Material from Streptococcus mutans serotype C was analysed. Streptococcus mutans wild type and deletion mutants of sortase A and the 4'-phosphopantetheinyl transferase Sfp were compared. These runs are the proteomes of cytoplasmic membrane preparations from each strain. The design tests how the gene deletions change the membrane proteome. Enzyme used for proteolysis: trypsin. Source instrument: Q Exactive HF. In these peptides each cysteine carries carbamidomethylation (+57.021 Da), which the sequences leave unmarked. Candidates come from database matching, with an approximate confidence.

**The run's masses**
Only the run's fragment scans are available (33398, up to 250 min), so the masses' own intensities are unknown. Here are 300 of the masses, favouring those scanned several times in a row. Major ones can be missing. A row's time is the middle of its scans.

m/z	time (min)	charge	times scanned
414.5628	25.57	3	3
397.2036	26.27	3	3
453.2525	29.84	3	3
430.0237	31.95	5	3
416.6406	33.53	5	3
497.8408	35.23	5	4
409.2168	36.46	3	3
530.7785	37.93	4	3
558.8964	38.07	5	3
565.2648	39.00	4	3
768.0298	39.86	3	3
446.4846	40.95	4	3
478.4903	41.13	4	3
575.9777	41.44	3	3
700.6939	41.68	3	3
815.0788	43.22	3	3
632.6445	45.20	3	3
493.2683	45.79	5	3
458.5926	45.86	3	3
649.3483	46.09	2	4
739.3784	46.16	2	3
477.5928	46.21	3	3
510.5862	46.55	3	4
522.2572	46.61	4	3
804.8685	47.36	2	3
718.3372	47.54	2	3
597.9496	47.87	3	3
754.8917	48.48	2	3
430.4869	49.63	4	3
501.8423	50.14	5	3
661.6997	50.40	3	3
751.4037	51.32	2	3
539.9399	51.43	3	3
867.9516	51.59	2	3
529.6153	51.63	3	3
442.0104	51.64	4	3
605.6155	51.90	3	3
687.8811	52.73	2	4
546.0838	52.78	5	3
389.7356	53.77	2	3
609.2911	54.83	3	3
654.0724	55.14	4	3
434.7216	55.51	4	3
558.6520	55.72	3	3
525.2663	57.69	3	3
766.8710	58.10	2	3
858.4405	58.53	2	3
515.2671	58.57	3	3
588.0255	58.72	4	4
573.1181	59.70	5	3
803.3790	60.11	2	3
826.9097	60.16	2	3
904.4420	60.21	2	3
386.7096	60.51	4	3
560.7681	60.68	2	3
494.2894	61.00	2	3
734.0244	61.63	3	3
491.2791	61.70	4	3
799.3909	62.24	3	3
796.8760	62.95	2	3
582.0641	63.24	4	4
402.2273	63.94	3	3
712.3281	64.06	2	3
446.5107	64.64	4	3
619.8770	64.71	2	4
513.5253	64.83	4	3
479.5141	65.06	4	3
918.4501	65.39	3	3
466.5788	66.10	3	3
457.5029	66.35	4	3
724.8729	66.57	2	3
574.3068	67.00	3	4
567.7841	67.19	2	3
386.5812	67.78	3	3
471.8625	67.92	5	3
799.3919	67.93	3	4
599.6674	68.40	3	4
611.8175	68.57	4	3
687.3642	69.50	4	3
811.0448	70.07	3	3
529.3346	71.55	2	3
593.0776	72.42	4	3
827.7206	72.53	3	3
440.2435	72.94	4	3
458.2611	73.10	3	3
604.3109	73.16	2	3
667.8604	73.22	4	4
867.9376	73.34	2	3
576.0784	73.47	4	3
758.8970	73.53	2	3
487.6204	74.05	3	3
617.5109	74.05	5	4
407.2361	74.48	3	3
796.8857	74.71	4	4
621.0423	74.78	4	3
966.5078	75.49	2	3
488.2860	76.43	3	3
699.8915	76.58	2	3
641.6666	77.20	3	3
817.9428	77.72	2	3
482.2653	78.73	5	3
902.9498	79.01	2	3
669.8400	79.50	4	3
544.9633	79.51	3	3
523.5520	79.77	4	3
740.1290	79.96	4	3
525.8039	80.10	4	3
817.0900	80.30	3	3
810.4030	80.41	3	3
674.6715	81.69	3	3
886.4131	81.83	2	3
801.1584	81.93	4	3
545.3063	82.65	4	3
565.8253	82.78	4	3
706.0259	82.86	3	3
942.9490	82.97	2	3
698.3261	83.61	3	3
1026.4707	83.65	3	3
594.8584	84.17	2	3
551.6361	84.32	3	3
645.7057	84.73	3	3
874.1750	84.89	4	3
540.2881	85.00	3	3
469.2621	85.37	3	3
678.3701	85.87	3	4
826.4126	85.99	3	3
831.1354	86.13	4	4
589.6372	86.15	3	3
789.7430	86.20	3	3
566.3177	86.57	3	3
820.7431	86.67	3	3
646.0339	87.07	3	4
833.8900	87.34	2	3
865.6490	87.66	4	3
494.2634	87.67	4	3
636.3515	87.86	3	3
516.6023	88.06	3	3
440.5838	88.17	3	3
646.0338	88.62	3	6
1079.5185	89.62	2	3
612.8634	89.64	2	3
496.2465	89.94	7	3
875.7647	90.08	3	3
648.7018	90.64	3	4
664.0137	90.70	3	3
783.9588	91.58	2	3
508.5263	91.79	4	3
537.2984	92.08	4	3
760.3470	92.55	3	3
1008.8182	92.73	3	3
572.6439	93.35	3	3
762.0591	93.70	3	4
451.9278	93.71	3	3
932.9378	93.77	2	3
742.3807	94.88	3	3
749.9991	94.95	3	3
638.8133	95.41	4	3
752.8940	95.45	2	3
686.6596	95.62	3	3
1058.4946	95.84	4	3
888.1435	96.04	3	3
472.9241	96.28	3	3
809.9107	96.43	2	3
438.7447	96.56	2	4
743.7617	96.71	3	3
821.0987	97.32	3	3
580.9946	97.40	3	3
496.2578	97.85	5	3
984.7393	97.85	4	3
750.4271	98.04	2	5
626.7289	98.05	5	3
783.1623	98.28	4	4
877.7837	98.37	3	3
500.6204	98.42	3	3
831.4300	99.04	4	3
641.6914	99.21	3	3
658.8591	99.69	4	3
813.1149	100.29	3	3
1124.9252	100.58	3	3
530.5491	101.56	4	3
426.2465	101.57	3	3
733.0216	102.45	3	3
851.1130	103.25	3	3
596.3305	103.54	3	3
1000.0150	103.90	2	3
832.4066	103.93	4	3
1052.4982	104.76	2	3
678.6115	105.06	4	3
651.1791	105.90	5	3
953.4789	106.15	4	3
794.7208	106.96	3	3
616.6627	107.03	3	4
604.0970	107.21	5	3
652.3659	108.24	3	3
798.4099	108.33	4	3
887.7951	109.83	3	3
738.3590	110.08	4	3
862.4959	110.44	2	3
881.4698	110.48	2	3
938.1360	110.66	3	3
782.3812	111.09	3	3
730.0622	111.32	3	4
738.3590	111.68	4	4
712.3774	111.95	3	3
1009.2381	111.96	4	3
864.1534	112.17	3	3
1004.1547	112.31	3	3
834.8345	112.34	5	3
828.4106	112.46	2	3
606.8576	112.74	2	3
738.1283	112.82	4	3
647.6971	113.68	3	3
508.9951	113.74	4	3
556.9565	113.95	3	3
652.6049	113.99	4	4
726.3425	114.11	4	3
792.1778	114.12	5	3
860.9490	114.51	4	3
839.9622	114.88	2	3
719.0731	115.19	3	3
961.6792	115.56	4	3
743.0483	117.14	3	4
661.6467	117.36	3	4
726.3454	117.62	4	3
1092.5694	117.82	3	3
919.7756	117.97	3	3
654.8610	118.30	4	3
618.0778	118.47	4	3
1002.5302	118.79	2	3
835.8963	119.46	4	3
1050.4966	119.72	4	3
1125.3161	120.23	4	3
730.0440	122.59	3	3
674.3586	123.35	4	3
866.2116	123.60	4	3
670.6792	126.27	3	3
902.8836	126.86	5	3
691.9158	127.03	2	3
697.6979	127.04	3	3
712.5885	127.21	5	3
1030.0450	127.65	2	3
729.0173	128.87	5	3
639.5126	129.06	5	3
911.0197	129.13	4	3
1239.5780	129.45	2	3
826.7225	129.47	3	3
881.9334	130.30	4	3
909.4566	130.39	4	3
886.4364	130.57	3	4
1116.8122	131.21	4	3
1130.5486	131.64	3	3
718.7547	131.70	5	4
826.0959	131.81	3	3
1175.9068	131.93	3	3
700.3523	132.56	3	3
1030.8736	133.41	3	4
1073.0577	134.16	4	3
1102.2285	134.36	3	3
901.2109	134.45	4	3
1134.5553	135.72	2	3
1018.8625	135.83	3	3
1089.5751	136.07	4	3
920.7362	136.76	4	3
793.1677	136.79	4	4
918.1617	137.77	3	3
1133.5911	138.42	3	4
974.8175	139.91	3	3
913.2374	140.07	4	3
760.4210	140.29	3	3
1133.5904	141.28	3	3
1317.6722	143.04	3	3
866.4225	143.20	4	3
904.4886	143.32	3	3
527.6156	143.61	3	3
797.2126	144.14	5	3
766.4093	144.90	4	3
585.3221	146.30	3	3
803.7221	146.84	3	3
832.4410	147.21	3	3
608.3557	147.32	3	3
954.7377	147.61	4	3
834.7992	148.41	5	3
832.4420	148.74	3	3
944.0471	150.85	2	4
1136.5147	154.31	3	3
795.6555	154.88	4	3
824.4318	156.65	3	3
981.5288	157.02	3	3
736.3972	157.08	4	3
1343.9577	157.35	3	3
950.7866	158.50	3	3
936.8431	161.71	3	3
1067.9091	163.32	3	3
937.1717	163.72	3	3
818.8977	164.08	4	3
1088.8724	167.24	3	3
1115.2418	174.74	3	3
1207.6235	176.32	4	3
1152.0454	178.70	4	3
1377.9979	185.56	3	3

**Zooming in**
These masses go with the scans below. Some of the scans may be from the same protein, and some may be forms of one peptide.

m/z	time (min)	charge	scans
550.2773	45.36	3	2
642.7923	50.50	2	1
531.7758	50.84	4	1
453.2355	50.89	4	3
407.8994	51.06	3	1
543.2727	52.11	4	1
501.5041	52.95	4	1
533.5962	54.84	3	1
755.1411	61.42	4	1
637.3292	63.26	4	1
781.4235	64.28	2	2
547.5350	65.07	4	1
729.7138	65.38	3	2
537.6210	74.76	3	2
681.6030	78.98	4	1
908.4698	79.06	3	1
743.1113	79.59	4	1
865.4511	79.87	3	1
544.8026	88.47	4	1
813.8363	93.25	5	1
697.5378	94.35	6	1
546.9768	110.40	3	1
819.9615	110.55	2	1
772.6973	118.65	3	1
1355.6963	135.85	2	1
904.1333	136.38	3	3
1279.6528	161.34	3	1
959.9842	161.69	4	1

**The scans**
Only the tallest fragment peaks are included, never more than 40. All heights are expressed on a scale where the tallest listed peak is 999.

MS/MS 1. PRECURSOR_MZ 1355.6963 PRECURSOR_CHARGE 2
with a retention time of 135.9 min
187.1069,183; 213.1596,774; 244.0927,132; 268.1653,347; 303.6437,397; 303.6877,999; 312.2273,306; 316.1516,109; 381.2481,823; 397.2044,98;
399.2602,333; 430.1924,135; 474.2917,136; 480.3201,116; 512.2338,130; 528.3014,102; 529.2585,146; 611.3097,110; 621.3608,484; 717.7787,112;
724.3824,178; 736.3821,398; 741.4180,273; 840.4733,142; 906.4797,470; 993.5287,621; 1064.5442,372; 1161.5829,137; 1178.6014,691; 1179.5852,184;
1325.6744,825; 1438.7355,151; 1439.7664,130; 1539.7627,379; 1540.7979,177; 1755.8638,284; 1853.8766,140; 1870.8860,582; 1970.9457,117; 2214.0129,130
Best candidate: VLVSVENVDTDTIFNASGLDFDVLK
Match probability: 99%
Source protein: 2-isopropylmalate synthase (leuA, A0AAX1K392)
Assignments:
  187.1069 VS internal
  213.1596 b2+
  244.0927 EN internal
  312.2273 b3+
  316.1516 SVE internal
  381.2481 b4-H2O+
  399.2602 b4+
  430.1924 SVEN internal
  474.2917 y4+
  480.3201 b5-H2O+
  621.3608 y5+
  724.3824 b7-NH3+
  736.3821 y6+
  741.4180 b7+
  840.4733 b8+
  906.4797 y8+
  993.5287 y9+
  1064.5442 y10+
  1161.5829 y11-NH3+
  1178.6014 y11+
  1325.6744 y12+
  1438.7355 y13+
  1755.8638 y16+
  1853.8766 y17-NH3+
  1870.8860 y17+

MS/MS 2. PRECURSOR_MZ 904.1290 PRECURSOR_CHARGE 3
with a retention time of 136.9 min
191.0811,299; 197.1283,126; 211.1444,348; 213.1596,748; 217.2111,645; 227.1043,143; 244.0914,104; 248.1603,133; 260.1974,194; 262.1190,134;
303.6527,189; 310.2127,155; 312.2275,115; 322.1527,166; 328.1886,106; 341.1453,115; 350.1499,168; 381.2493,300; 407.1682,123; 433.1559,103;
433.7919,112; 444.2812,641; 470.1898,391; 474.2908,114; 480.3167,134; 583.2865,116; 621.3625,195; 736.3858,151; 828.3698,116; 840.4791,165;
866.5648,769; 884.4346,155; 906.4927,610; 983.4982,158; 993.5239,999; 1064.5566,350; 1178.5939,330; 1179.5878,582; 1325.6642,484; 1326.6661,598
The same neutral mass as scan 1, in a different charge state. The peaks in common include that scan's y4+, y5+, y6+, y8+, y9+, y10+, y11+ and y12+.
Best candidate: VLVSVENVDTDTIFNASGLDFDVLK
Match probability: 99%
Source protein: 2-isopropylmalate synthase (leuA, A0AAX1K392)
Assignments:
  213.1596 b2+
  244.0914 EN internal
  260.1974 y2+
  262.1190 FN internal
  312.2275 b3+
  328.1886 DVL internal
  381.2493 b4-H2O+
  433.1559 DTDT internal
  474.2908 y4+
  480.3167 b5-H2O+
  621.3625 y5+
  736.3858 y6+
  840.4791 b8+
  906.4927 y8+
  993.5239 y9+
  1064.5566 y10+
  1178.5939 y11+
  1325.6642 y12+
  1326.6661 y12+ iso1

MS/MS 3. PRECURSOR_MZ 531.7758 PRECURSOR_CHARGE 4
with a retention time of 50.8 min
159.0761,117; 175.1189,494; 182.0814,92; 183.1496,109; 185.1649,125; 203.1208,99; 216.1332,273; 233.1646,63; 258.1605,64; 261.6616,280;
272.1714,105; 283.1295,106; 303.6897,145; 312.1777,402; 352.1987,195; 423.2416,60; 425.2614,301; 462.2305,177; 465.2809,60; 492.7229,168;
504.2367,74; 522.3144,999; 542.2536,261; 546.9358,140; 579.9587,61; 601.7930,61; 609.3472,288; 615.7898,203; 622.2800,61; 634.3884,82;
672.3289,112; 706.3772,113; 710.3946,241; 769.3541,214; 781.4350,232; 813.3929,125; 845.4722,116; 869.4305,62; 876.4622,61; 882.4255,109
Best candidate: DAKFPQCHVFIATSPIHR
Match probability: 99%
Source protein: 2-isopropylmalate synthase (leuA, A0AAX1K392)
Assignments:
  159.0761 a2+
  175.1189 y1+
  261.6616 y4++
  312.1777 y2+
  425.2614 y3+
  462.2305 b4+
  492.7229 b8++
  522.3144 y4+
  542.2536 b9++
  609.3472 y5+
  615.7898 b10++
  622.2800 PQCHV internal
  672.3289 b11++
  710.3946 y6+
  781.4350 y7+

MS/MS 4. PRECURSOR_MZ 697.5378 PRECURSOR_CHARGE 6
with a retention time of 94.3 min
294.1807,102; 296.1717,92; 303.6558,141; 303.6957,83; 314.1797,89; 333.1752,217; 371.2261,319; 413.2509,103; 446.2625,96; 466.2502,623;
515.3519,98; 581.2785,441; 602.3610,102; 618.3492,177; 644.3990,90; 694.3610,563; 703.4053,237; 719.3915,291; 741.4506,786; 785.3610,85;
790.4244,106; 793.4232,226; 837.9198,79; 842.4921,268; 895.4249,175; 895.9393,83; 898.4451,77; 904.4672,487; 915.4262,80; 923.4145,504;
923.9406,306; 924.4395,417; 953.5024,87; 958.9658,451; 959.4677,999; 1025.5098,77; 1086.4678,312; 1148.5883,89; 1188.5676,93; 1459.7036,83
Best candidate: NKAVVGGNAFSHESGIHQDGFLKNPLTYEIITPELVGVK via the M+1 peak
Match probability: 55%
Source protein: 2-isopropylmalate synthase (leuA, A0AAX1K392), if the peptide is right
Assignments:
  296.1717 b3-H2O+
  314.1797 b3+
  371.2261 y7++
  413.2509 b4+
  515.3519 y5+
  644.3990 y6+
  694.3610 precursor-H2O^6
  741.4506 y7+
  793.4232 b9-H2O+
  842.4921 y8+

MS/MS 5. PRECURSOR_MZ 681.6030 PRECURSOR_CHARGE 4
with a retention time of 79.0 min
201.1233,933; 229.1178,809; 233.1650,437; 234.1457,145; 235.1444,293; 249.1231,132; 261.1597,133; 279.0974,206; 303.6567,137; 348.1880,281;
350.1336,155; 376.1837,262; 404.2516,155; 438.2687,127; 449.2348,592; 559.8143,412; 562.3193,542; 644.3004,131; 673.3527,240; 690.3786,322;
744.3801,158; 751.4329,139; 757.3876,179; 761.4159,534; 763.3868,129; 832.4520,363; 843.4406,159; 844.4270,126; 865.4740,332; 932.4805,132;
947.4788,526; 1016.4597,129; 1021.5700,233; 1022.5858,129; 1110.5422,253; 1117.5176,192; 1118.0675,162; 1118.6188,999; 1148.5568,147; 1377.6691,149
Best candidate: VEFLDTTLRDGEQTPGVNFSIKEK
Match probability: 90%
Source protein: 2-isopropylmalate synthase (leuA, A0AAX1K392)
Assignments:
  201.1233 a2+
  229.1178 b2+
  233.1650 FL-CO internal
  261.1597 FL internal
  348.1880 a3+
  376.1837 b3+
  404.2516 y3+
  559.8143 y10++
  751.4329 y6+
  865.4740 y7+
  1021.5700 y9+
  1118.0675 y20++
  1118.6188 y10+

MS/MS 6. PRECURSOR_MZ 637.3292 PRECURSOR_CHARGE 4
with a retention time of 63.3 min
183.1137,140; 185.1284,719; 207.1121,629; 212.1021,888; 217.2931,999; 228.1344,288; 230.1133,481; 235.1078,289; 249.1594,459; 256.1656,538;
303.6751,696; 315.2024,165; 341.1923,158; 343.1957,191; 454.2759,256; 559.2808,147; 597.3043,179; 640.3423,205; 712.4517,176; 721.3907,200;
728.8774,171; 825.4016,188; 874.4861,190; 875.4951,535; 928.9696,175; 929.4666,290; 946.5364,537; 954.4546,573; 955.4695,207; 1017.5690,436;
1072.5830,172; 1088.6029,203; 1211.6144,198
Best candidate: ASAIAYINANTFVQKENAGEIGHK
Match probability: 90%
Source protein: 2-isopropylmalate synthase (leuA, A0AAX1K392)
Assignments:
  212.1021 b3-H2O+
  230.1133 b3+
  256.1656 AIA internal
  315.2024 a4+
  341.1923 y3+
  343.1957 b4+
  454.2759 y4+
  559.2808 b6-H2O+
  597.3043 y11-NH3++
  640.3423 y6+
  728.8774 y13++
  928.9696 y17++
  929.4666 y17++ iso1
  954.4546 y9+

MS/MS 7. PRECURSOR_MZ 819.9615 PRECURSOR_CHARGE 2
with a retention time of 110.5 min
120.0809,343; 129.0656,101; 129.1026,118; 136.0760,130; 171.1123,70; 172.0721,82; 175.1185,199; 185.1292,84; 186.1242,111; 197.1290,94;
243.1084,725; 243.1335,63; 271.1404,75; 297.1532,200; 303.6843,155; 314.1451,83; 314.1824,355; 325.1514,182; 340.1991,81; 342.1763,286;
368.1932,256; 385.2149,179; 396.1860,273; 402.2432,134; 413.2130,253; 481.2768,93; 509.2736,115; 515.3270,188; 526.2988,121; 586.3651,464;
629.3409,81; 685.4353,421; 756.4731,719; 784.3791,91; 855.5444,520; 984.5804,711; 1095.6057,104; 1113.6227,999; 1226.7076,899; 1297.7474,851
Best candidate: AGNVALEEVAVALNIR
Match probability: 99%
Source protein: 2-isopropylmalate synthase (leuA, A0AAX1K392)
Assignments:
  129.0656 b2+
  171.1123 VA internal
  172.0721 GN internal
  175.1185 y1+
  185.1292 AL internal
  243.1084 b3+
  243.1335 LE internal
  271.1404 GNV internal
  314.1824 a4+
  325.1514 b4-NH3+
  342.1763 b4+
  385.2149 y3-NH3+
  396.1860 b5-NH3+
  402.2432 y3+
  413.2130 b5+
  509.2736 b6-NH3+
  515.3270 y4+
  526.2988 b6+
  586.3651 y5+
  685.4353 y6+
  756.4731 y7+
  784.3791 b8+
  855.5444 y8+
  984.5804 y9+
  1095.6057 y10-H2O+
  1113.6227 y10+
  1226.7076 y11+
  1297.7474 y12+

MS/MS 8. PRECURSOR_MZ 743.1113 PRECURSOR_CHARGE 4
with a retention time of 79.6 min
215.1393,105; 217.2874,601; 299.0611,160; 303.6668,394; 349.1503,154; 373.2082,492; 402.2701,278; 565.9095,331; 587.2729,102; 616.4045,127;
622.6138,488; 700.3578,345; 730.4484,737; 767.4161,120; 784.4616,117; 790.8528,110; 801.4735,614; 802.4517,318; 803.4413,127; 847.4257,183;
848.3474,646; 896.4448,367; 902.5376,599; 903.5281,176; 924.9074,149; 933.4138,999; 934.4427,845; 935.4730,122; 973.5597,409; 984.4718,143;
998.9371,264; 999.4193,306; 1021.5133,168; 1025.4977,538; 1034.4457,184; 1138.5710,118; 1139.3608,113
Best candidate: SDRDIIFSPHCHDDLGMATANTLAAIK
Match probability: 90%
Source protein: 2-isopropylmalate synthase (leuA, A0AAX1K392)
Assignments:
  215.1393 TL internal
  402.2701 y4+
  565.9095 b14+++
  587.2729 b5+
  616.4045 y6+
  622.6138 b16+++
  700.3578 b6+
  730.4484 y7+
  784.4616 y8-NH3+
  790.8528 b13++
  801.4735 y8+
  847.4257 b7+
  848.3474 b14++
  902.5376 y9+
  924.9074 b16-NH3++
  933.4138 b16++
  973.5597 y10+
  998.9371 b17++
  1034.4457 b18++

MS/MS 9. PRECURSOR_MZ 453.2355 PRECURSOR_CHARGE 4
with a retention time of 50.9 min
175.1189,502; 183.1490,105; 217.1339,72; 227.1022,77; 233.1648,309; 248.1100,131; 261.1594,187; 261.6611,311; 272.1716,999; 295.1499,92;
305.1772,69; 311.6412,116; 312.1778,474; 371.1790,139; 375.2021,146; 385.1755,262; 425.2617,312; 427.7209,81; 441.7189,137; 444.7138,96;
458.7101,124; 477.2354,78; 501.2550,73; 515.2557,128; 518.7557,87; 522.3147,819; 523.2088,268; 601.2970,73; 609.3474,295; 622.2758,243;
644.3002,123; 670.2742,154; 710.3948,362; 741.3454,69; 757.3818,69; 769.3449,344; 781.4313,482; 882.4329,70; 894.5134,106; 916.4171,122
Compared with scan 3, this peptide measures about 314.16 Da lighter. The peaks in common include scan 3's y1+, y2+, y3+, y4+, y4++, y5+, y6+ and y7+. Shifted by that mass, divided by the ion's charge: scan 3's b9++ to 385.1755 (b6++ here), b10++ to 458.7101 (b7++ here), b11++ to 515.2557 (b8++ here).
Best candidate: FPQCHVFIATSPIHR
Match probability: 98%
Source protein: 2-isopropylmalate synthase (leuA, A0AAX1K392)
Assignments:
  175.1189 y1+
  217.1339 a2+
  233.1648 FI-CO internal
  261.1594 FI internal
  261.6611 y4++
  295.1499 y2-NH3+
  305.1772 y5++
  312.1778 y2+
  385.1755 b6++
  425.2617 y3+
  458.7101 b7++
  515.2557 b8++
  522.3147 y4+
  523.2088 PQCH internal
  601.2970 b10++
  609.3474 y5+
  622.2758 PQCHV internal
  670.2742 b5+
  710.3948 y6+
  741.3454 a6+
  769.3449 b6+
  781.4313 y7+
  894.5134 y8+
  916.4171 b7+

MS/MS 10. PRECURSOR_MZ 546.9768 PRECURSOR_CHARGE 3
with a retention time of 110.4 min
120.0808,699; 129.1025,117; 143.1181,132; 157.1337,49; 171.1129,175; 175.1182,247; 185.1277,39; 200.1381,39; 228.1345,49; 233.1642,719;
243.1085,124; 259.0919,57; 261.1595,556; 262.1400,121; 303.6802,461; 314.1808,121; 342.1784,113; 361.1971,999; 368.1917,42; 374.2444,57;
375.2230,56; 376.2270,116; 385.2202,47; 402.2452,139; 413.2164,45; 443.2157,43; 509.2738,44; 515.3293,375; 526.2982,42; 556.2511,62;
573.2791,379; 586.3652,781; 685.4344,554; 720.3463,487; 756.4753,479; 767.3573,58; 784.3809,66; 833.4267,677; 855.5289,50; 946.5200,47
The same neutral mass as scan 7, at another charge and at about the same time. Recurring here: that scan's b6+, b8+, y1+, y3+, y4+, y5+, y6+ and y7+.
Best candidate: AGNVALEEVAVALNIR
Match probability: 99%
Source protein: 2-isopropylmalate synthase (leuA, A0AAX1K392)
Assignments:
  175.1182 y1+
  243.1085 b3+
  314.1808 a4+
  342.1784 b4+
  385.2202 y3-NH3+
  402.2452 y3+
  413.2164 b5+
  443.2157 ALEE internal
  509.2738 b6-NH3+
  515.3293 y4+
  526.2982 b6+
  586.3652 y5+
  685.4344 y6+
  756.4753 y7+
  767.3573 b8-NH3+
  784.3809 b8+
Probable second peptide in the scan: FLIFPDWR [z=2] - b2+ 261.1595, y2+ 361.1971, b3+ 374.2444, y4+ 573.2791, y5+ 720.3463, y6+ 833.4267

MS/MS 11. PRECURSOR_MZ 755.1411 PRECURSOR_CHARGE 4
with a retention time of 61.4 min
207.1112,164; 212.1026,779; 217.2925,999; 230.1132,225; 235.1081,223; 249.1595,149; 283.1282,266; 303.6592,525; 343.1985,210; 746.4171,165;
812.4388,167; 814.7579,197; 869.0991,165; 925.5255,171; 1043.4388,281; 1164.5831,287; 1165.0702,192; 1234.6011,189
Relative to scan 6, this peptide measures about 471.25 Da heavier. The peaks in common include that scan's b3+ and b4+. Shifted by that mass, divided by the ion's charge: that scan's y3+ to 812.4388 (y7+ here), y4+ to 925.5255 (y8+ here), y17++ to 1164.5831 (y21++ here).
Best candidate: ASAIAYINANTFVQKENAGEIGHKVSER
Match probability: 60%
Source protein: 2-isopropylmalate synthase (leuA, A0AAX1K392), if the peptide is right
Assignments:
  212.1026 b3-H2O+
  230.1132 b3+
  343.1985 b4+
  812.4388 y7+
  925.5255 y8+
  1164.5831 y21++

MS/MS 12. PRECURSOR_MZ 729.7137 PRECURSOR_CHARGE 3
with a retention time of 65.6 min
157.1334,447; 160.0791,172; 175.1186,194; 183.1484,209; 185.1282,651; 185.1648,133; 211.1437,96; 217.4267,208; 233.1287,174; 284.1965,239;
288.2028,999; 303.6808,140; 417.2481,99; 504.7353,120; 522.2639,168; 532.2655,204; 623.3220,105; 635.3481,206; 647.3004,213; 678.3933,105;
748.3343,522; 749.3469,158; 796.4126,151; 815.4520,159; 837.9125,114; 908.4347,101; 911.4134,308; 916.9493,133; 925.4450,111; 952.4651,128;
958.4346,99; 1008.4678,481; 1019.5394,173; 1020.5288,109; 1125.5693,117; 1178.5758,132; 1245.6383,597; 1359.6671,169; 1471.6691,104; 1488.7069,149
Best candidate: ALVAGTSVENPEGFHFKDLR
Match probability: 99%
Source protein: 2-isopropylmalate synthase (leuA, A0AAX1K392)
Assignments:
  157.1334 a2+
  175.1186 y1+
  185.1282 b2+
  284.1965 b3+
  288.2028 y2+
  623.3220 y10++
  678.3933 y5+
  815.4520 y6+
  837.9125 y14++
  908.4347 y16-NH3++
  916.9493 y16++
  952.4651 y17++
  1019.5394 y8+
  1245.6383 y10+
  1359.6671 y11+

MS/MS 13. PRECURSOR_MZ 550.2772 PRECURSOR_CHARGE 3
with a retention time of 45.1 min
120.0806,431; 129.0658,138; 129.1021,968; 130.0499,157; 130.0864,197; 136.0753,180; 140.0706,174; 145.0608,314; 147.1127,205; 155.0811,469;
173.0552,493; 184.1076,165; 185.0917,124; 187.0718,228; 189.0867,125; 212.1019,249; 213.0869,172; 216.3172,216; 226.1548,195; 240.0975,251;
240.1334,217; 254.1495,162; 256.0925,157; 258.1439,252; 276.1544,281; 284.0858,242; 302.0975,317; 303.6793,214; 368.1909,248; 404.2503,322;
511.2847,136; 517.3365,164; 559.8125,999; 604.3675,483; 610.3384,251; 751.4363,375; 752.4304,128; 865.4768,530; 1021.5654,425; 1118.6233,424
Against scan 5, the neutral mass is about 1074.57 Da lighter. Shared peaks include scan 5's y3+, y6+, y7+, y9+, y10+ and y10++.
Best candidate: DGEQTPGVNFSIKEK
Match probability: 99%
Source protein: 2-isopropylmalate synthase (leuA, A0AAX1K392)
Assignments:
  120.0806 immonium F
  129.1021 y1-H2O+
  130.0864 y1-NH3+
  145.0608 a2+
  147.1127 y1+
  155.0811 PG internal
  173.0552 b2+
  187.0718 GE internal
  254.1495 PGV internal
  258.1439 y2-H2O+
  276.1544 y2+
  284.0858 b3-H2O+
  302.0975 b3+
  368.1909 PGVN internal
  404.2503 y3+
  511.2847 y9++
  517.3365 y4+
  559.8125 y10++
  604.3675 y5+
  610.3384 y11++
  751.4363 y6+
  865.4768 y7+
  1021.5654 y9+
  1118.6233 y10+

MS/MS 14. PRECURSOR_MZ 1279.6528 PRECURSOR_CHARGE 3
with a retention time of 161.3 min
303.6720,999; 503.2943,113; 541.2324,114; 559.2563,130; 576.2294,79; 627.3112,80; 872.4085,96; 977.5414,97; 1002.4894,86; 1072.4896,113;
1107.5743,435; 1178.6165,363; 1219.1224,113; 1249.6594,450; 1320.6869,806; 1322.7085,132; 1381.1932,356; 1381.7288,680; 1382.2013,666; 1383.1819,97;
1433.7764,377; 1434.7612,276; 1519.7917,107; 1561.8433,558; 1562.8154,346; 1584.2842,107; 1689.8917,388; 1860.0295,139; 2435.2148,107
Best candidate: WGISDIEAGFPAASPDSFEAVKQIAAAMTTTAVSGLAR
Match probability: 90%
Source protein: 2-isopropylmalate synthase (leuA, A0AAX1K392)
Assignments:
  503.2943 y5+
  541.2324 b5-H2O+
  559.2563 b5+
  576.2294 PDSFE internal
  872.4085 b8+
  1107.5743 y11+
  1178.6165 y12+
  1249.6594 y13+
  1320.6869 y14+
  1381.1932 y28++
  1433.7764 y15+
  1561.8433 y16+
  1860.0295 y19+
  2435.2148 y24+

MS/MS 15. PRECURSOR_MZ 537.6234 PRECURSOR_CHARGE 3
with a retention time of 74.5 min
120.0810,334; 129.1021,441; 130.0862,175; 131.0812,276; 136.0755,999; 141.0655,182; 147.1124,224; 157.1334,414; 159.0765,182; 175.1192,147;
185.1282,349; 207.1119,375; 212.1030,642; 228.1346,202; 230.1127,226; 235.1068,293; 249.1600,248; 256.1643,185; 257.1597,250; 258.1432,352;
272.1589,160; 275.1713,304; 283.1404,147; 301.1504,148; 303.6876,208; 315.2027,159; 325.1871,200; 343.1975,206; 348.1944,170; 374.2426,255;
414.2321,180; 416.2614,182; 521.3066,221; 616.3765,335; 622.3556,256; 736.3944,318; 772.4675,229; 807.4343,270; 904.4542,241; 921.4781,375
Best candidate: ASAIAYINANTFVQK
Match probability: 99%
Source protein: 2-isopropylmalate synthase (leuA, A0AAX1K392)
Assignments:
  120.0810 immonium F
  129.1021 y1-H2O+
  130.0862 y1-NH3+
  131.0812 a2+
  136.0755 immonium Y
  141.0655 b2-H2O+
  147.1124 y1+
  157.1334 AI-CO internal
  159.0765 b2+
  185.1282 AI internal
  207.1119 AY-CO internal
  212.1030 b3-H2O+
  228.1346 IN internal
  230.1127 b3+
  235.1068 AY internal
  256.1643 AIA internal
  257.1597 y2-H2O+
  258.1432 y2-NH3+
  272.1589 SAI internal
  275.1713 y2+
  315.2027 a4+
  325.1871 b4-H2O+
  343.1975 b4+
  348.1944 IAY internal
  374.2426 y3+
  414.2321 b5+
  521.3066 y4+
  622.3556 y5+
  736.3944 y6+
  807.4343 y7+
  904.4542 y8-NH3+
  921.4781 y8+

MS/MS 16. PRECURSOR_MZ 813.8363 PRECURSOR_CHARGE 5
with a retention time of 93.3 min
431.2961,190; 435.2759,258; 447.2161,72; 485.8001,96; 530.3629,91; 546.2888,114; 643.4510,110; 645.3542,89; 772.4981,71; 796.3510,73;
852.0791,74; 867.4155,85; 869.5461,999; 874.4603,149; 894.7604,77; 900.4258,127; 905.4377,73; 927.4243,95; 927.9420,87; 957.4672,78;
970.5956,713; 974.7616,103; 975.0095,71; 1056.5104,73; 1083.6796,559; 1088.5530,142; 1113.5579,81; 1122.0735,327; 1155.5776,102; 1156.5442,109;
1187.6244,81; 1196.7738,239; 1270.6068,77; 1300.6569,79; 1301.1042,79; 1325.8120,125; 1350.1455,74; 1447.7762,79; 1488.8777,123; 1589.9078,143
Best candidate: AVVGGNAFSHESGIHQDGFLKNPLTYEIITPELVGVKK
Match probability: 90%
Source protein: 2-isopropylmalate synthase (leuA, A0AAX1K392)
Assignments:
  431.2961 y4+
  435.2759 y8++
  485.8001 y9++
  530.3629 y5+
  643.4510 y6+
  772.4981 y7+
  869.5461 y8+
  970.5956 y9+
  1083.6796 y10+
  1156.5442 b12+
  1196.7738 y11+
  1325.8120 y12+
  1488.8777 y13+
  1589.9078 y14+

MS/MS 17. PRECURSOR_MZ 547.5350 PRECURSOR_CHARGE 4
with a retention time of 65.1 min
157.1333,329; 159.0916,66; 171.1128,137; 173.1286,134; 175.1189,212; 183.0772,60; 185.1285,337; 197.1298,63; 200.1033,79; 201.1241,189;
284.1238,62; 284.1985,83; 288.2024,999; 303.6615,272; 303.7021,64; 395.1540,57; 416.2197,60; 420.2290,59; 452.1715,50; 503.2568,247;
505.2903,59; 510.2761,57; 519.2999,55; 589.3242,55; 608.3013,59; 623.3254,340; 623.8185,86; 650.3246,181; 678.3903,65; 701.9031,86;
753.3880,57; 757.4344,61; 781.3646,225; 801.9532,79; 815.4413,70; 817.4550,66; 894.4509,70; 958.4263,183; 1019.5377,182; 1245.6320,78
The same neutral mass as scan 12, in a different charge state and at about the same time. The peaks in common include scan 12's b3+, y1+, y2+, y5+, y6+, y8+, y10+ and y10++.
Best candidate: ALVAGTSVENPEGFHFKDLR
Match probability: 90%
Source protein: 2-isopropylmalate synthase (leuA, A0AAX1K392)
Assignments:
  157.1333 a2+
  171.1128 VA internal
  175.1189 y1+
  185.1285 b2+
  284.1238 PEG internal
  284.1985 b3+
  288.2024 y2+
  510.2761 y8++
  623.3254 y10++
  678.3903 y5+
  815.4413 y6+
  1019.5377 y8+
  1245.6320 y10+

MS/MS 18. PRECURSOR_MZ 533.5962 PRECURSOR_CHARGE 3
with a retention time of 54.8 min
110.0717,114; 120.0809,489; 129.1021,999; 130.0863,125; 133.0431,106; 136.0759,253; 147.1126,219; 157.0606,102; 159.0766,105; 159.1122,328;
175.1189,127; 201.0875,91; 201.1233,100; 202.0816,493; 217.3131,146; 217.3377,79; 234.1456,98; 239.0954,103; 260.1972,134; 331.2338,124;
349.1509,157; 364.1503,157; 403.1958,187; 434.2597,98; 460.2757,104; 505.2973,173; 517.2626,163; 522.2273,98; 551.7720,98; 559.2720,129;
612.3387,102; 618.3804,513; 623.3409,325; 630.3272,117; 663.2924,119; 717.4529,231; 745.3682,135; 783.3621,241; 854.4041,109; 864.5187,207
Best candidate: SVKSDIDACYEALK
Match probability: 99%
Source protein: 2-isopropylmalate synthase (leuA, A0AAX1K392)
Assignments:
  129.1021 y1-H2O+
  130.0863 y1-NH3+
  133.0431 immonium C(cam)
  136.0759 immonium Y
  147.1126 y1+
  159.1122 a2+
  260.1972 y2+
  331.2338 y3+
  364.1503 YEA internal
  460.2757 y4+
  517.2626 b5+
  612.3387 b6-H2O+
  623.3409 y5+
  745.3682 b7+
  783.3621 y6+
  854.4041 y7+

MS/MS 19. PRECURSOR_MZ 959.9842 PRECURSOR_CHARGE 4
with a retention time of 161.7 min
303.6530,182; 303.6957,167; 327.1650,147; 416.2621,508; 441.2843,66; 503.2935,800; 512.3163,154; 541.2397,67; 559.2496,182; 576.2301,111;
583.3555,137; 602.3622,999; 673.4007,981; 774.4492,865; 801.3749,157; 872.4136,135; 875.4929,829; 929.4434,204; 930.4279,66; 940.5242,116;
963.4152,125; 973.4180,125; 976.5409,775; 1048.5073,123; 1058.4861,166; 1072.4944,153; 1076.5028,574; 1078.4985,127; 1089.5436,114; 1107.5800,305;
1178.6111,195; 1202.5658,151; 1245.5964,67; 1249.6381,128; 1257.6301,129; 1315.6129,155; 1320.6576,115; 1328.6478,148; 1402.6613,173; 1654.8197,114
The same neutral mass as scan 14, at another charge and at about the same time. The peaks in common include scan 14's b5+, b8+, y5+, y11+ and y12+.
Best candidate: WGISDIEAGFPAASPDSFEAVKQIAAAMTTTAVSGLAR
Match probability: 90%
Source protein: 2-isopropylmalate synthase (leuA, A0AAX1K392)
Assignments:
  327.1650 PAAS internal
  416.2621 y4+
  441.2843 KQIA internal
  503.2935 y5+
  541.2397 b5-H2O+
  559.2496 b5+
  576.2301 PDSFE internal
  602.3622 y6+
  673.4007 y7+
  774.4492 y8+
  801.3749 b7+
  872.4136 b8+
  875.4929 y9+
  929.4434 b9+
  976.5409 y10+
  1048.5073 a10+
  1058.4861 b10-H2O+
  1076.5028 b10+
  1107.5800 y11+
  1178.6111 y12+
  1202.5658 b23++
  1315.6129 b13+
  1402.6613 b14+

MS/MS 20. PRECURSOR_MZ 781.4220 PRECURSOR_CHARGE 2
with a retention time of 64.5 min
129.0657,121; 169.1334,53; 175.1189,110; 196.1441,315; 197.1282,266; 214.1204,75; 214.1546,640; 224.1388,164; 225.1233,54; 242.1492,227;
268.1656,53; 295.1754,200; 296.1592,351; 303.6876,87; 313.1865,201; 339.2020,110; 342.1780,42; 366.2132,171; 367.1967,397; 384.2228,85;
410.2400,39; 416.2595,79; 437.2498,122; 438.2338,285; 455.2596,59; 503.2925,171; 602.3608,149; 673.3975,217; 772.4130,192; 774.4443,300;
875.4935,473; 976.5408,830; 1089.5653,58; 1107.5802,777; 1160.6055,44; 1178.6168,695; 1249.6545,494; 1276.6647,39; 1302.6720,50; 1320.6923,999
Against scan 19, the neutral mass is about 2275.08 Da lighter. Shared peaks include scan 19's y5+, y6+, y7+, y8+, y9+, y10+, y11+ and y12+.
Best candidate: QIAAAMTTTAVSGLAR
Match probability: 99%
Source protein: 2-isopropylmalate synthase (leuA, A0AAX1K392)
Assignments:
  175.1189 y1+
  214.1546 a2+
  224.1388 b2-H2O+
  225.1233 b2-NH3+
  242.1492 b2+
  295.1754 b3-H2O+
  296.1592 b3-NH3+
  313.1865 b3+
  366.2132 b4-H2O+
  367.1967 b4-NH3+
  384.2228 b4+
  416.2595 y4+
  437.2498 b5-H2O+
  438.2338 b5-NH3+
  455.2596 b5+
  503.2925 y5+
  602.3608 y6+
  673.3975 y7+
  772.4130 precursor-H2O++
  774.4443 y8+
  875.4935 y9+
  976.5408 y10+
  1089.5653 y11-H2O+
  1107.5802 y11+
  1160.6055 y12-H2O+
  1178.6168 y12+
  1249.6545 y13+
  1302.6720 y14-H2O+
  1320.6923 y14+

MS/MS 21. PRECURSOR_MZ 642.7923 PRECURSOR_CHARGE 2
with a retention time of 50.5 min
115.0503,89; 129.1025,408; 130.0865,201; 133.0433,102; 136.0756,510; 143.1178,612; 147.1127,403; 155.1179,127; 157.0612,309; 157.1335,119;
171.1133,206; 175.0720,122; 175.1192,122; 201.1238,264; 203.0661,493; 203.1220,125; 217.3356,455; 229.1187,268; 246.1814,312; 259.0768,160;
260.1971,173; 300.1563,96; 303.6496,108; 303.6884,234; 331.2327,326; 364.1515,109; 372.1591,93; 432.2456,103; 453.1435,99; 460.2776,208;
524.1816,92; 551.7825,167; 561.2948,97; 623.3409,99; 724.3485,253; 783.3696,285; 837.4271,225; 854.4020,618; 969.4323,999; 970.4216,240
Compared with scan 18, this peptide measures about 314.20 Da lighter. Recurring here: scan 18's y1+, y2+, y3+, y4+, y5+, y6+ and y7+. Moved by the same mass: scan 18's b5+ to 203.0661 (b2+ here).
Best candidate: SDIDACYEALK
Match probability: 99%
Source protein: 2-isopropylmalate synthase (leuA, A0AAX1K392)
Assignments:
  129.1025 y1-H2O+
  130.0865 y1-NH3+
  133.0433 immonium C(cam)
  136.0756 immonium Y
  147.1127 y1+
  175.0720 a2+
  201.1238 DI-CO internal
  203.0661 b2+
  229.1187 DI internal
  260.1971 y2+
  300.1563 IDA internal
  331.2327 y3+
  364.1515 YEA internal
  453.1435 CYE internal
  460.2776 y4+
  524.1816 ACYE internal
  623.3409 y5+
  783.3696 y6+
  854.4020 y7+
  969.4323 y8+

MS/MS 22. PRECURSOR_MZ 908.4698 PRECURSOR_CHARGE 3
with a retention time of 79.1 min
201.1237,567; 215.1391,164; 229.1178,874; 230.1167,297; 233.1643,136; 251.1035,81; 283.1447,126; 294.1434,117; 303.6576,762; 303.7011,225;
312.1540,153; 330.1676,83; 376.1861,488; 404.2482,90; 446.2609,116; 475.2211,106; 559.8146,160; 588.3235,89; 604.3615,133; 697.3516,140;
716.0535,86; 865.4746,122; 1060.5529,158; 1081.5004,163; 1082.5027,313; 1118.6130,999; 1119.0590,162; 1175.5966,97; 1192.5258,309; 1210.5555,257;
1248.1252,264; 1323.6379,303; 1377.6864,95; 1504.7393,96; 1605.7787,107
Same neutral mass as scan 5, at another charge and at about the same time. The peaks in common include that scan's b2+, b3+, y3+, y7+, y10+ and y10++.
Best candidate: VEFLDTTLRDGEQTPGVNFSIKEK
Match probability: 90%
Source protein: 2-isopropylmalate synthase (leuA, A0AAX1K392)
Assignments:
  201.1237 a2+
  215.1391 TL internal
  229.1178 b2+
  312.1540 LDT-H2O internal
  330.1676 LDT internal
  376.1861 b3+
  404.2482 y3+
  559.8146 y10++
  604.3615 y5+
  865.4746 y7+
  1060.5529 y19++
  1118.6130 y10+
  1248.1252 y22++
  1504.7393 b13+
  1605.7787 b14+

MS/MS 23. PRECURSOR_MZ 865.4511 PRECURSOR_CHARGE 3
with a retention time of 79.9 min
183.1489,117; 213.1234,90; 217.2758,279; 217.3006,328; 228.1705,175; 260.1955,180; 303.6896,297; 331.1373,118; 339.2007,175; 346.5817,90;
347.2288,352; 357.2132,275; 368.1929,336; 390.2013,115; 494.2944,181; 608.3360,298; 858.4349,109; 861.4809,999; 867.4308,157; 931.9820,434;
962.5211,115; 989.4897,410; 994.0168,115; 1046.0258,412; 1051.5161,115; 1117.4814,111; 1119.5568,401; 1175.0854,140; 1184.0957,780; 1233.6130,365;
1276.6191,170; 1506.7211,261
Best candidate: KVEFLDTTLRDGEQTPGVNFSIK
Match probability: 99%
Source protein: 2-isopropylmalate synthase (leuA, A0AAX1K392)
Assignments:
  228.1705 b2+
  260.1955 y2+
  339.2007 b3-H2O+
  347.2288 y3+
  357.2132 b3+
  368.1929 PGVN internal
  390.2013 EFL internal
  494.2944 y4+
  608.3360 y5+
  858.4349 b15-H2O++
  861.4809 y8+
  867.4308 b15++
  931.9820 y17++
  962.5211 y9+
  989.4897 y18++
  994.0168 b18++
  1046.0258 y19++
  1119.5568 y20++
  1175.0854 y21-H2O++
  1184.0957 y21++
  1233.6130 y22++

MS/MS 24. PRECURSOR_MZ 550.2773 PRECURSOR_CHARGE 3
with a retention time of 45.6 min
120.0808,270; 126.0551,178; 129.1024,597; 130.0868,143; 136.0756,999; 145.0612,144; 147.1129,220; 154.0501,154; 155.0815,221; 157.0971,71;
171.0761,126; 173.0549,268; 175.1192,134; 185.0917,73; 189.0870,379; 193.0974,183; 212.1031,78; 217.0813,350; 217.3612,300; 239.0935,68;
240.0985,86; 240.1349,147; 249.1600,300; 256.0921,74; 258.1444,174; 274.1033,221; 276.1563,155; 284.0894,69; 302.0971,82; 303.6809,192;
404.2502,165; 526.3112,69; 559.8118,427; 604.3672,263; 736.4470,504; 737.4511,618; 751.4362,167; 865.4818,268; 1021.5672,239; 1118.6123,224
The same precursor as scan 13. Shared peaks include that scan's y2+, y3+, y5+, y6+, y7+, y9+, y10+ and y10++.
Best candidate: DGEQTPGVNFSIKEK
Match probability: 99%
Source protein: 2-isopropylmalate synthase (leuA, A0AAX1K392)
Assignments:
  120.0808 immonium F
  129.1024 y1-H2O+
  130.0868 y1-NH3+
  145.0612 a2+
  147.1129 y1+
  173.0549 b2+
  258.1444 y2-H2O+
  274.1033 a3+
  276.1563 y2+
  284.0894 b3-H2O+
  302.0971 b3+
  404.2502 y3+
  559.8118 y10++
  604.3672 y5+
  751.4362 y6+
  865.4818 y7+
  1021.5672 y9+
  1118.6123 y10+

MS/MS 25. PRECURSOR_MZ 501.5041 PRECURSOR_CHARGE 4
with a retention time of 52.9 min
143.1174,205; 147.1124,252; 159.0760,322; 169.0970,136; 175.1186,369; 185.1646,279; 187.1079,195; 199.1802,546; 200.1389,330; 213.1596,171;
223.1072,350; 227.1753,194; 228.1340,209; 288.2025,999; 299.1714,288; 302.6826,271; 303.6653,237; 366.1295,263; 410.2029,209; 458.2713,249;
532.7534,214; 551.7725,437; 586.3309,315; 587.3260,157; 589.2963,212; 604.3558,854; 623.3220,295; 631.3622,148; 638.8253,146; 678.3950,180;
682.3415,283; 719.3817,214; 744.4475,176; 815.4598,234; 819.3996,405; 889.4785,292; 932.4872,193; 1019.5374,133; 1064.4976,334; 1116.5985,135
Compared with scan 17, this peptide measures about 184.12 Da lighter. The peaks in common include that scan's y1+, y2+, y5+, y8+ and y10++.
Best candidate: VAGTSVENPEGFHFKDLR
Match probability: 90%
Source protein: 2-isopropylmalate synthase (leuA, A0AAX1K392)
Assignments:
  143.1174 a2+
  175.1186 y1+
  200.1389 a3+
  228.1340 b3+
  288.2025 y2+
  623.3220 y10++
  678.3950 y5+
  1019.5374 y8+

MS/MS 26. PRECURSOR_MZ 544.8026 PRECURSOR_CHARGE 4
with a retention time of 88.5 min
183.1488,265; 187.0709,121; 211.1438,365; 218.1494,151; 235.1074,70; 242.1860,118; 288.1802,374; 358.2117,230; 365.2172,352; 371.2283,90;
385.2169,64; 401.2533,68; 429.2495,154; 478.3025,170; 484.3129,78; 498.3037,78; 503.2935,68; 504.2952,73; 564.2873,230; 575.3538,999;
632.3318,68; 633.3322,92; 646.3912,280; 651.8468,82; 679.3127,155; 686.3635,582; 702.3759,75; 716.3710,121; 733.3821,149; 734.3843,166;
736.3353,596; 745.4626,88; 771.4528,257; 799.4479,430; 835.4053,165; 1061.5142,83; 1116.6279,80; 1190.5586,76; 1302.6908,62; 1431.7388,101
Best candidate: LKELKLDFEEGEVAPLFAK
Match probability: 99%
Source protein: 2-isopropylmalate synthase (leuA, A0AAX1K392)
Assignments:
  183.1488 PL-CO internal
  187.0709 EG internal
  211.1438 PL internal
  218.1494 y2+
  242.1860 b2+
  288.1802 y5++
  358.2117 PLF internal
  365.2172 y3+
  371.2283 b3+
  429.2495 APLF internal
  478.3025 y4+
  484.3129 b4+
  575.3538 y5+
  646.3912 y6+
  651.8468 b11++
  716.3710 b12++
  745.4626 y7+
  1116.6279 b9+
  1302.6908 b11+
  1431.7388 b12+

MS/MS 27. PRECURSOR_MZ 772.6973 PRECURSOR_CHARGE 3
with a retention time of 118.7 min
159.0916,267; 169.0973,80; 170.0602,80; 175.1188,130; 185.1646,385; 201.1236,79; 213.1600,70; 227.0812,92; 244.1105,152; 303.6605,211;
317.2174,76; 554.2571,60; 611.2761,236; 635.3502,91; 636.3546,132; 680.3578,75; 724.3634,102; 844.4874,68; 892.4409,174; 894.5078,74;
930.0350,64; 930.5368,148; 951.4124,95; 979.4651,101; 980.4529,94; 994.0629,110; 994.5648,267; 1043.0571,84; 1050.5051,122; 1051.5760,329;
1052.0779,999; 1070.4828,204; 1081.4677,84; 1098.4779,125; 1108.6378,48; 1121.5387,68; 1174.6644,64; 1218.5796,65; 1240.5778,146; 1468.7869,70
Best candidate: WGISDIEAGFPAASPDSFEAVK and a sodium ion in place of a proton (+21.982 Da), position not fixed by the fragments
Match probability: 40%
Source protein: 2-isopropylmalate synthase (leuA, A0AAX1K392), if the peptide is right
Assignments:
  159.0916 immonium W
  244.1105 b2+
  317.2174 y3+
  680.3578 y6+
  892.4409 y8+
  951.4124 b9+
  979.4651 y9+
  980.4529 y19++
  1050.5051 y10+
  1070.4828 a10+
  1098.4779 b10+
  1121.5387 y11+
  1218.5796 y12+

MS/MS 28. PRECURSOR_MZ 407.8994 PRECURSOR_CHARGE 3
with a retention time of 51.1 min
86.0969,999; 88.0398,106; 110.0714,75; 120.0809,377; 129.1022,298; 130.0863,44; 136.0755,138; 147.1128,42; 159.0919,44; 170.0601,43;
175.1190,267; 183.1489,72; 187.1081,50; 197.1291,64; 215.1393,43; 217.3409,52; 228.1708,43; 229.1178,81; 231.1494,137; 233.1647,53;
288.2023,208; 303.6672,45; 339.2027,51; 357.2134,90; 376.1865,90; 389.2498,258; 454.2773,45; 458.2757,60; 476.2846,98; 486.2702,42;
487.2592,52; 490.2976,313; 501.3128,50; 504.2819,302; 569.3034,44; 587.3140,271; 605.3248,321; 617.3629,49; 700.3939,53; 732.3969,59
Best candidate: KVEFLDTTLR
Match probability: 99%
Source protein: 2-isopropylmalate synthase (leuA, A0AAX1K392)
Assignments:
  86.0969 immonium L/I
  88.0398 immonium D
  120.0809 immonium F
  175.1190 y1+
  197.1291 TL-H2O internal
  215.1393 TL internal
  228.1708 b2+
  229.1178 VE internal
  288.2023 y2+
  339.2027 b3-H2O+
  357.2134 b3+
  376.1865 VEF internal
  389.2498 y3+
  476.2846 a4+
  486.2702 b4-H2O+
  487.2592 b4-NH3+
  490.2976 y4+
  504.2819 b4+
  587.3140 y5-H2O+
  605.3248 y5+
  617.3629 b5+
  700.3939 y6-H2O+
  732.3969 b6+

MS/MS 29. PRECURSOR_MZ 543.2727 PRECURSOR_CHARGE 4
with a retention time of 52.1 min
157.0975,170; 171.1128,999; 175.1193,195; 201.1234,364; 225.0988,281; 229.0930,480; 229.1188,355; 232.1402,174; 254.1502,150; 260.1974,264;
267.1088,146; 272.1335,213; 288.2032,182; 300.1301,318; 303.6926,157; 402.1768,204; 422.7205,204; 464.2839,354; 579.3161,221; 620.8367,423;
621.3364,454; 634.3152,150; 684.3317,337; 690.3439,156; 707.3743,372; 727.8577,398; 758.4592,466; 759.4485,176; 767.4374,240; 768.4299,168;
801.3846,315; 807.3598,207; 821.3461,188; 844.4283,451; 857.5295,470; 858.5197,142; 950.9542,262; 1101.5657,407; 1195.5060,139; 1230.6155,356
Best candidate: AVVGGNAFSHESGIHQDGFLK
Match probability: 99%
Source protein: 2-isopropylmalate synthase (leuA, A0AAX1K392)
Assignments:
  157.0975 VG internal
  171.1128 b2+
  225.0988 SH internal
  229.0930 GGN internal
  260.1974 y2+
  267.1088 HE internal
  300.1301 GGNA internal
  422.7205 y7++
  464.2839 y4+
  579.3161 y5+
  684.3317 y12++
  690.3439 y6-NH3+
  707.3743 y6+
  727.8577 y13++
  801.3846 y14++
  844.4283 y7+
  950.9542 y18++
  1101.5657 y10+
  1230.6155 y11+

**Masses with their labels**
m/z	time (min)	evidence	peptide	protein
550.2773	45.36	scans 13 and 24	DGEQTPGVNFSIKEK	leuA
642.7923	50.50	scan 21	SDIDACYEALK	leuA
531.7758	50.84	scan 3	DAKFPQCHVFIATSPIHR	leuA
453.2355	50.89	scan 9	FPQCHVFIATSPIHR	leuA
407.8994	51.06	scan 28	KVEFLDTTLR	leuA
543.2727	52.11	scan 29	AVVGGNAFSHESGIHQDGFLK	leuA
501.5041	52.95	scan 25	VAGTSVENPEGFHFKDLR	leuA
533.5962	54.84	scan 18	SVKSDIDACYEALK	leuA
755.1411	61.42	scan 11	ASAIAYINANTFVQKENAGEIGHKVSER (uncertain)	leuA, if the peptide is right
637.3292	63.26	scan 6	ASAIAYINANTFVQKENAGEIGHK	leuA
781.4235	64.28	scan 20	QIAAAMTTTAVSGLAR	leuA
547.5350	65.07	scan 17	ALVAGTSVENPEGFHFKDLR	leuA
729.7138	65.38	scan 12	ALVAGTSVENPEGFHFKDLR	leuA
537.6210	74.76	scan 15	ASAIAYINANTFVQK	leuA
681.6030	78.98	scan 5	VEFLDTTLRDGEQTPGVNFSIKEK	leuA
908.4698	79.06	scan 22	VEFLDTTLRDGEQTPGVNFSIKEK	leuA
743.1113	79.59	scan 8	SDRDIIFSPHCHDDLGMATANTLAAIK	leuA
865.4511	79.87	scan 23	KVEFLDTTLRDGEQTPGVNFSIK	leuA
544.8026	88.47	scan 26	LKELKLDFEEGEVAPLFAK	leuA
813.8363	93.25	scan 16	AVVGGNAFSHESGIHQDGFLKNPLTYEIITPELVGVKK	leuA
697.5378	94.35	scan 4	NKAVVGGNAFSHESGIHQDGFLKNPLTYEIITPELVGVK via the M+1 peak (uncertain)	leuA, if the peptide is right
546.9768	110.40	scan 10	AGNVALEEVAVALNIR	leuA
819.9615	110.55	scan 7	AGNVALEEVAVALNIR	leuA
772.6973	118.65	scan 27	WGISDIEAGFPAASPDSFEAVK with a sodium ion in place of a proton (+21.982 Da); the site is not settled (only a guess)	leuA, if the peptide is right
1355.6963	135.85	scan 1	VLVSVENVDTDTIFNASGLDFDVLK	leuA
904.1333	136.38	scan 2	VLVSVENVDTDTIFNASGLDFDVLK	leuA
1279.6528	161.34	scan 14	WGISDIEAGFPAASPDSFEAVKQIAAAMTTTAVSGLAR	leuA
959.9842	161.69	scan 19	WGISDIEAGFPAASPDSFEAVKQIAAAMTTTAVSGLAR	leuA

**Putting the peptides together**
- Scans 1, 2, 3, 5, 6, 7, 8, 9, 10, 12, 13, 14, 15, 16, 17, 18, 19, 20, 21, 22, 23, 24, 25, 26, 28 and 29: 20 peptides of 2-isopropylmalate synthase (leuA, A0AAX1K392). These scans cover residues 3-27, 37-106, 192-218, 235-250, 285-322, 340-358, 376-395 and 463-511 of its 521 residues. Scans 4, 11 and 27 may belong here too.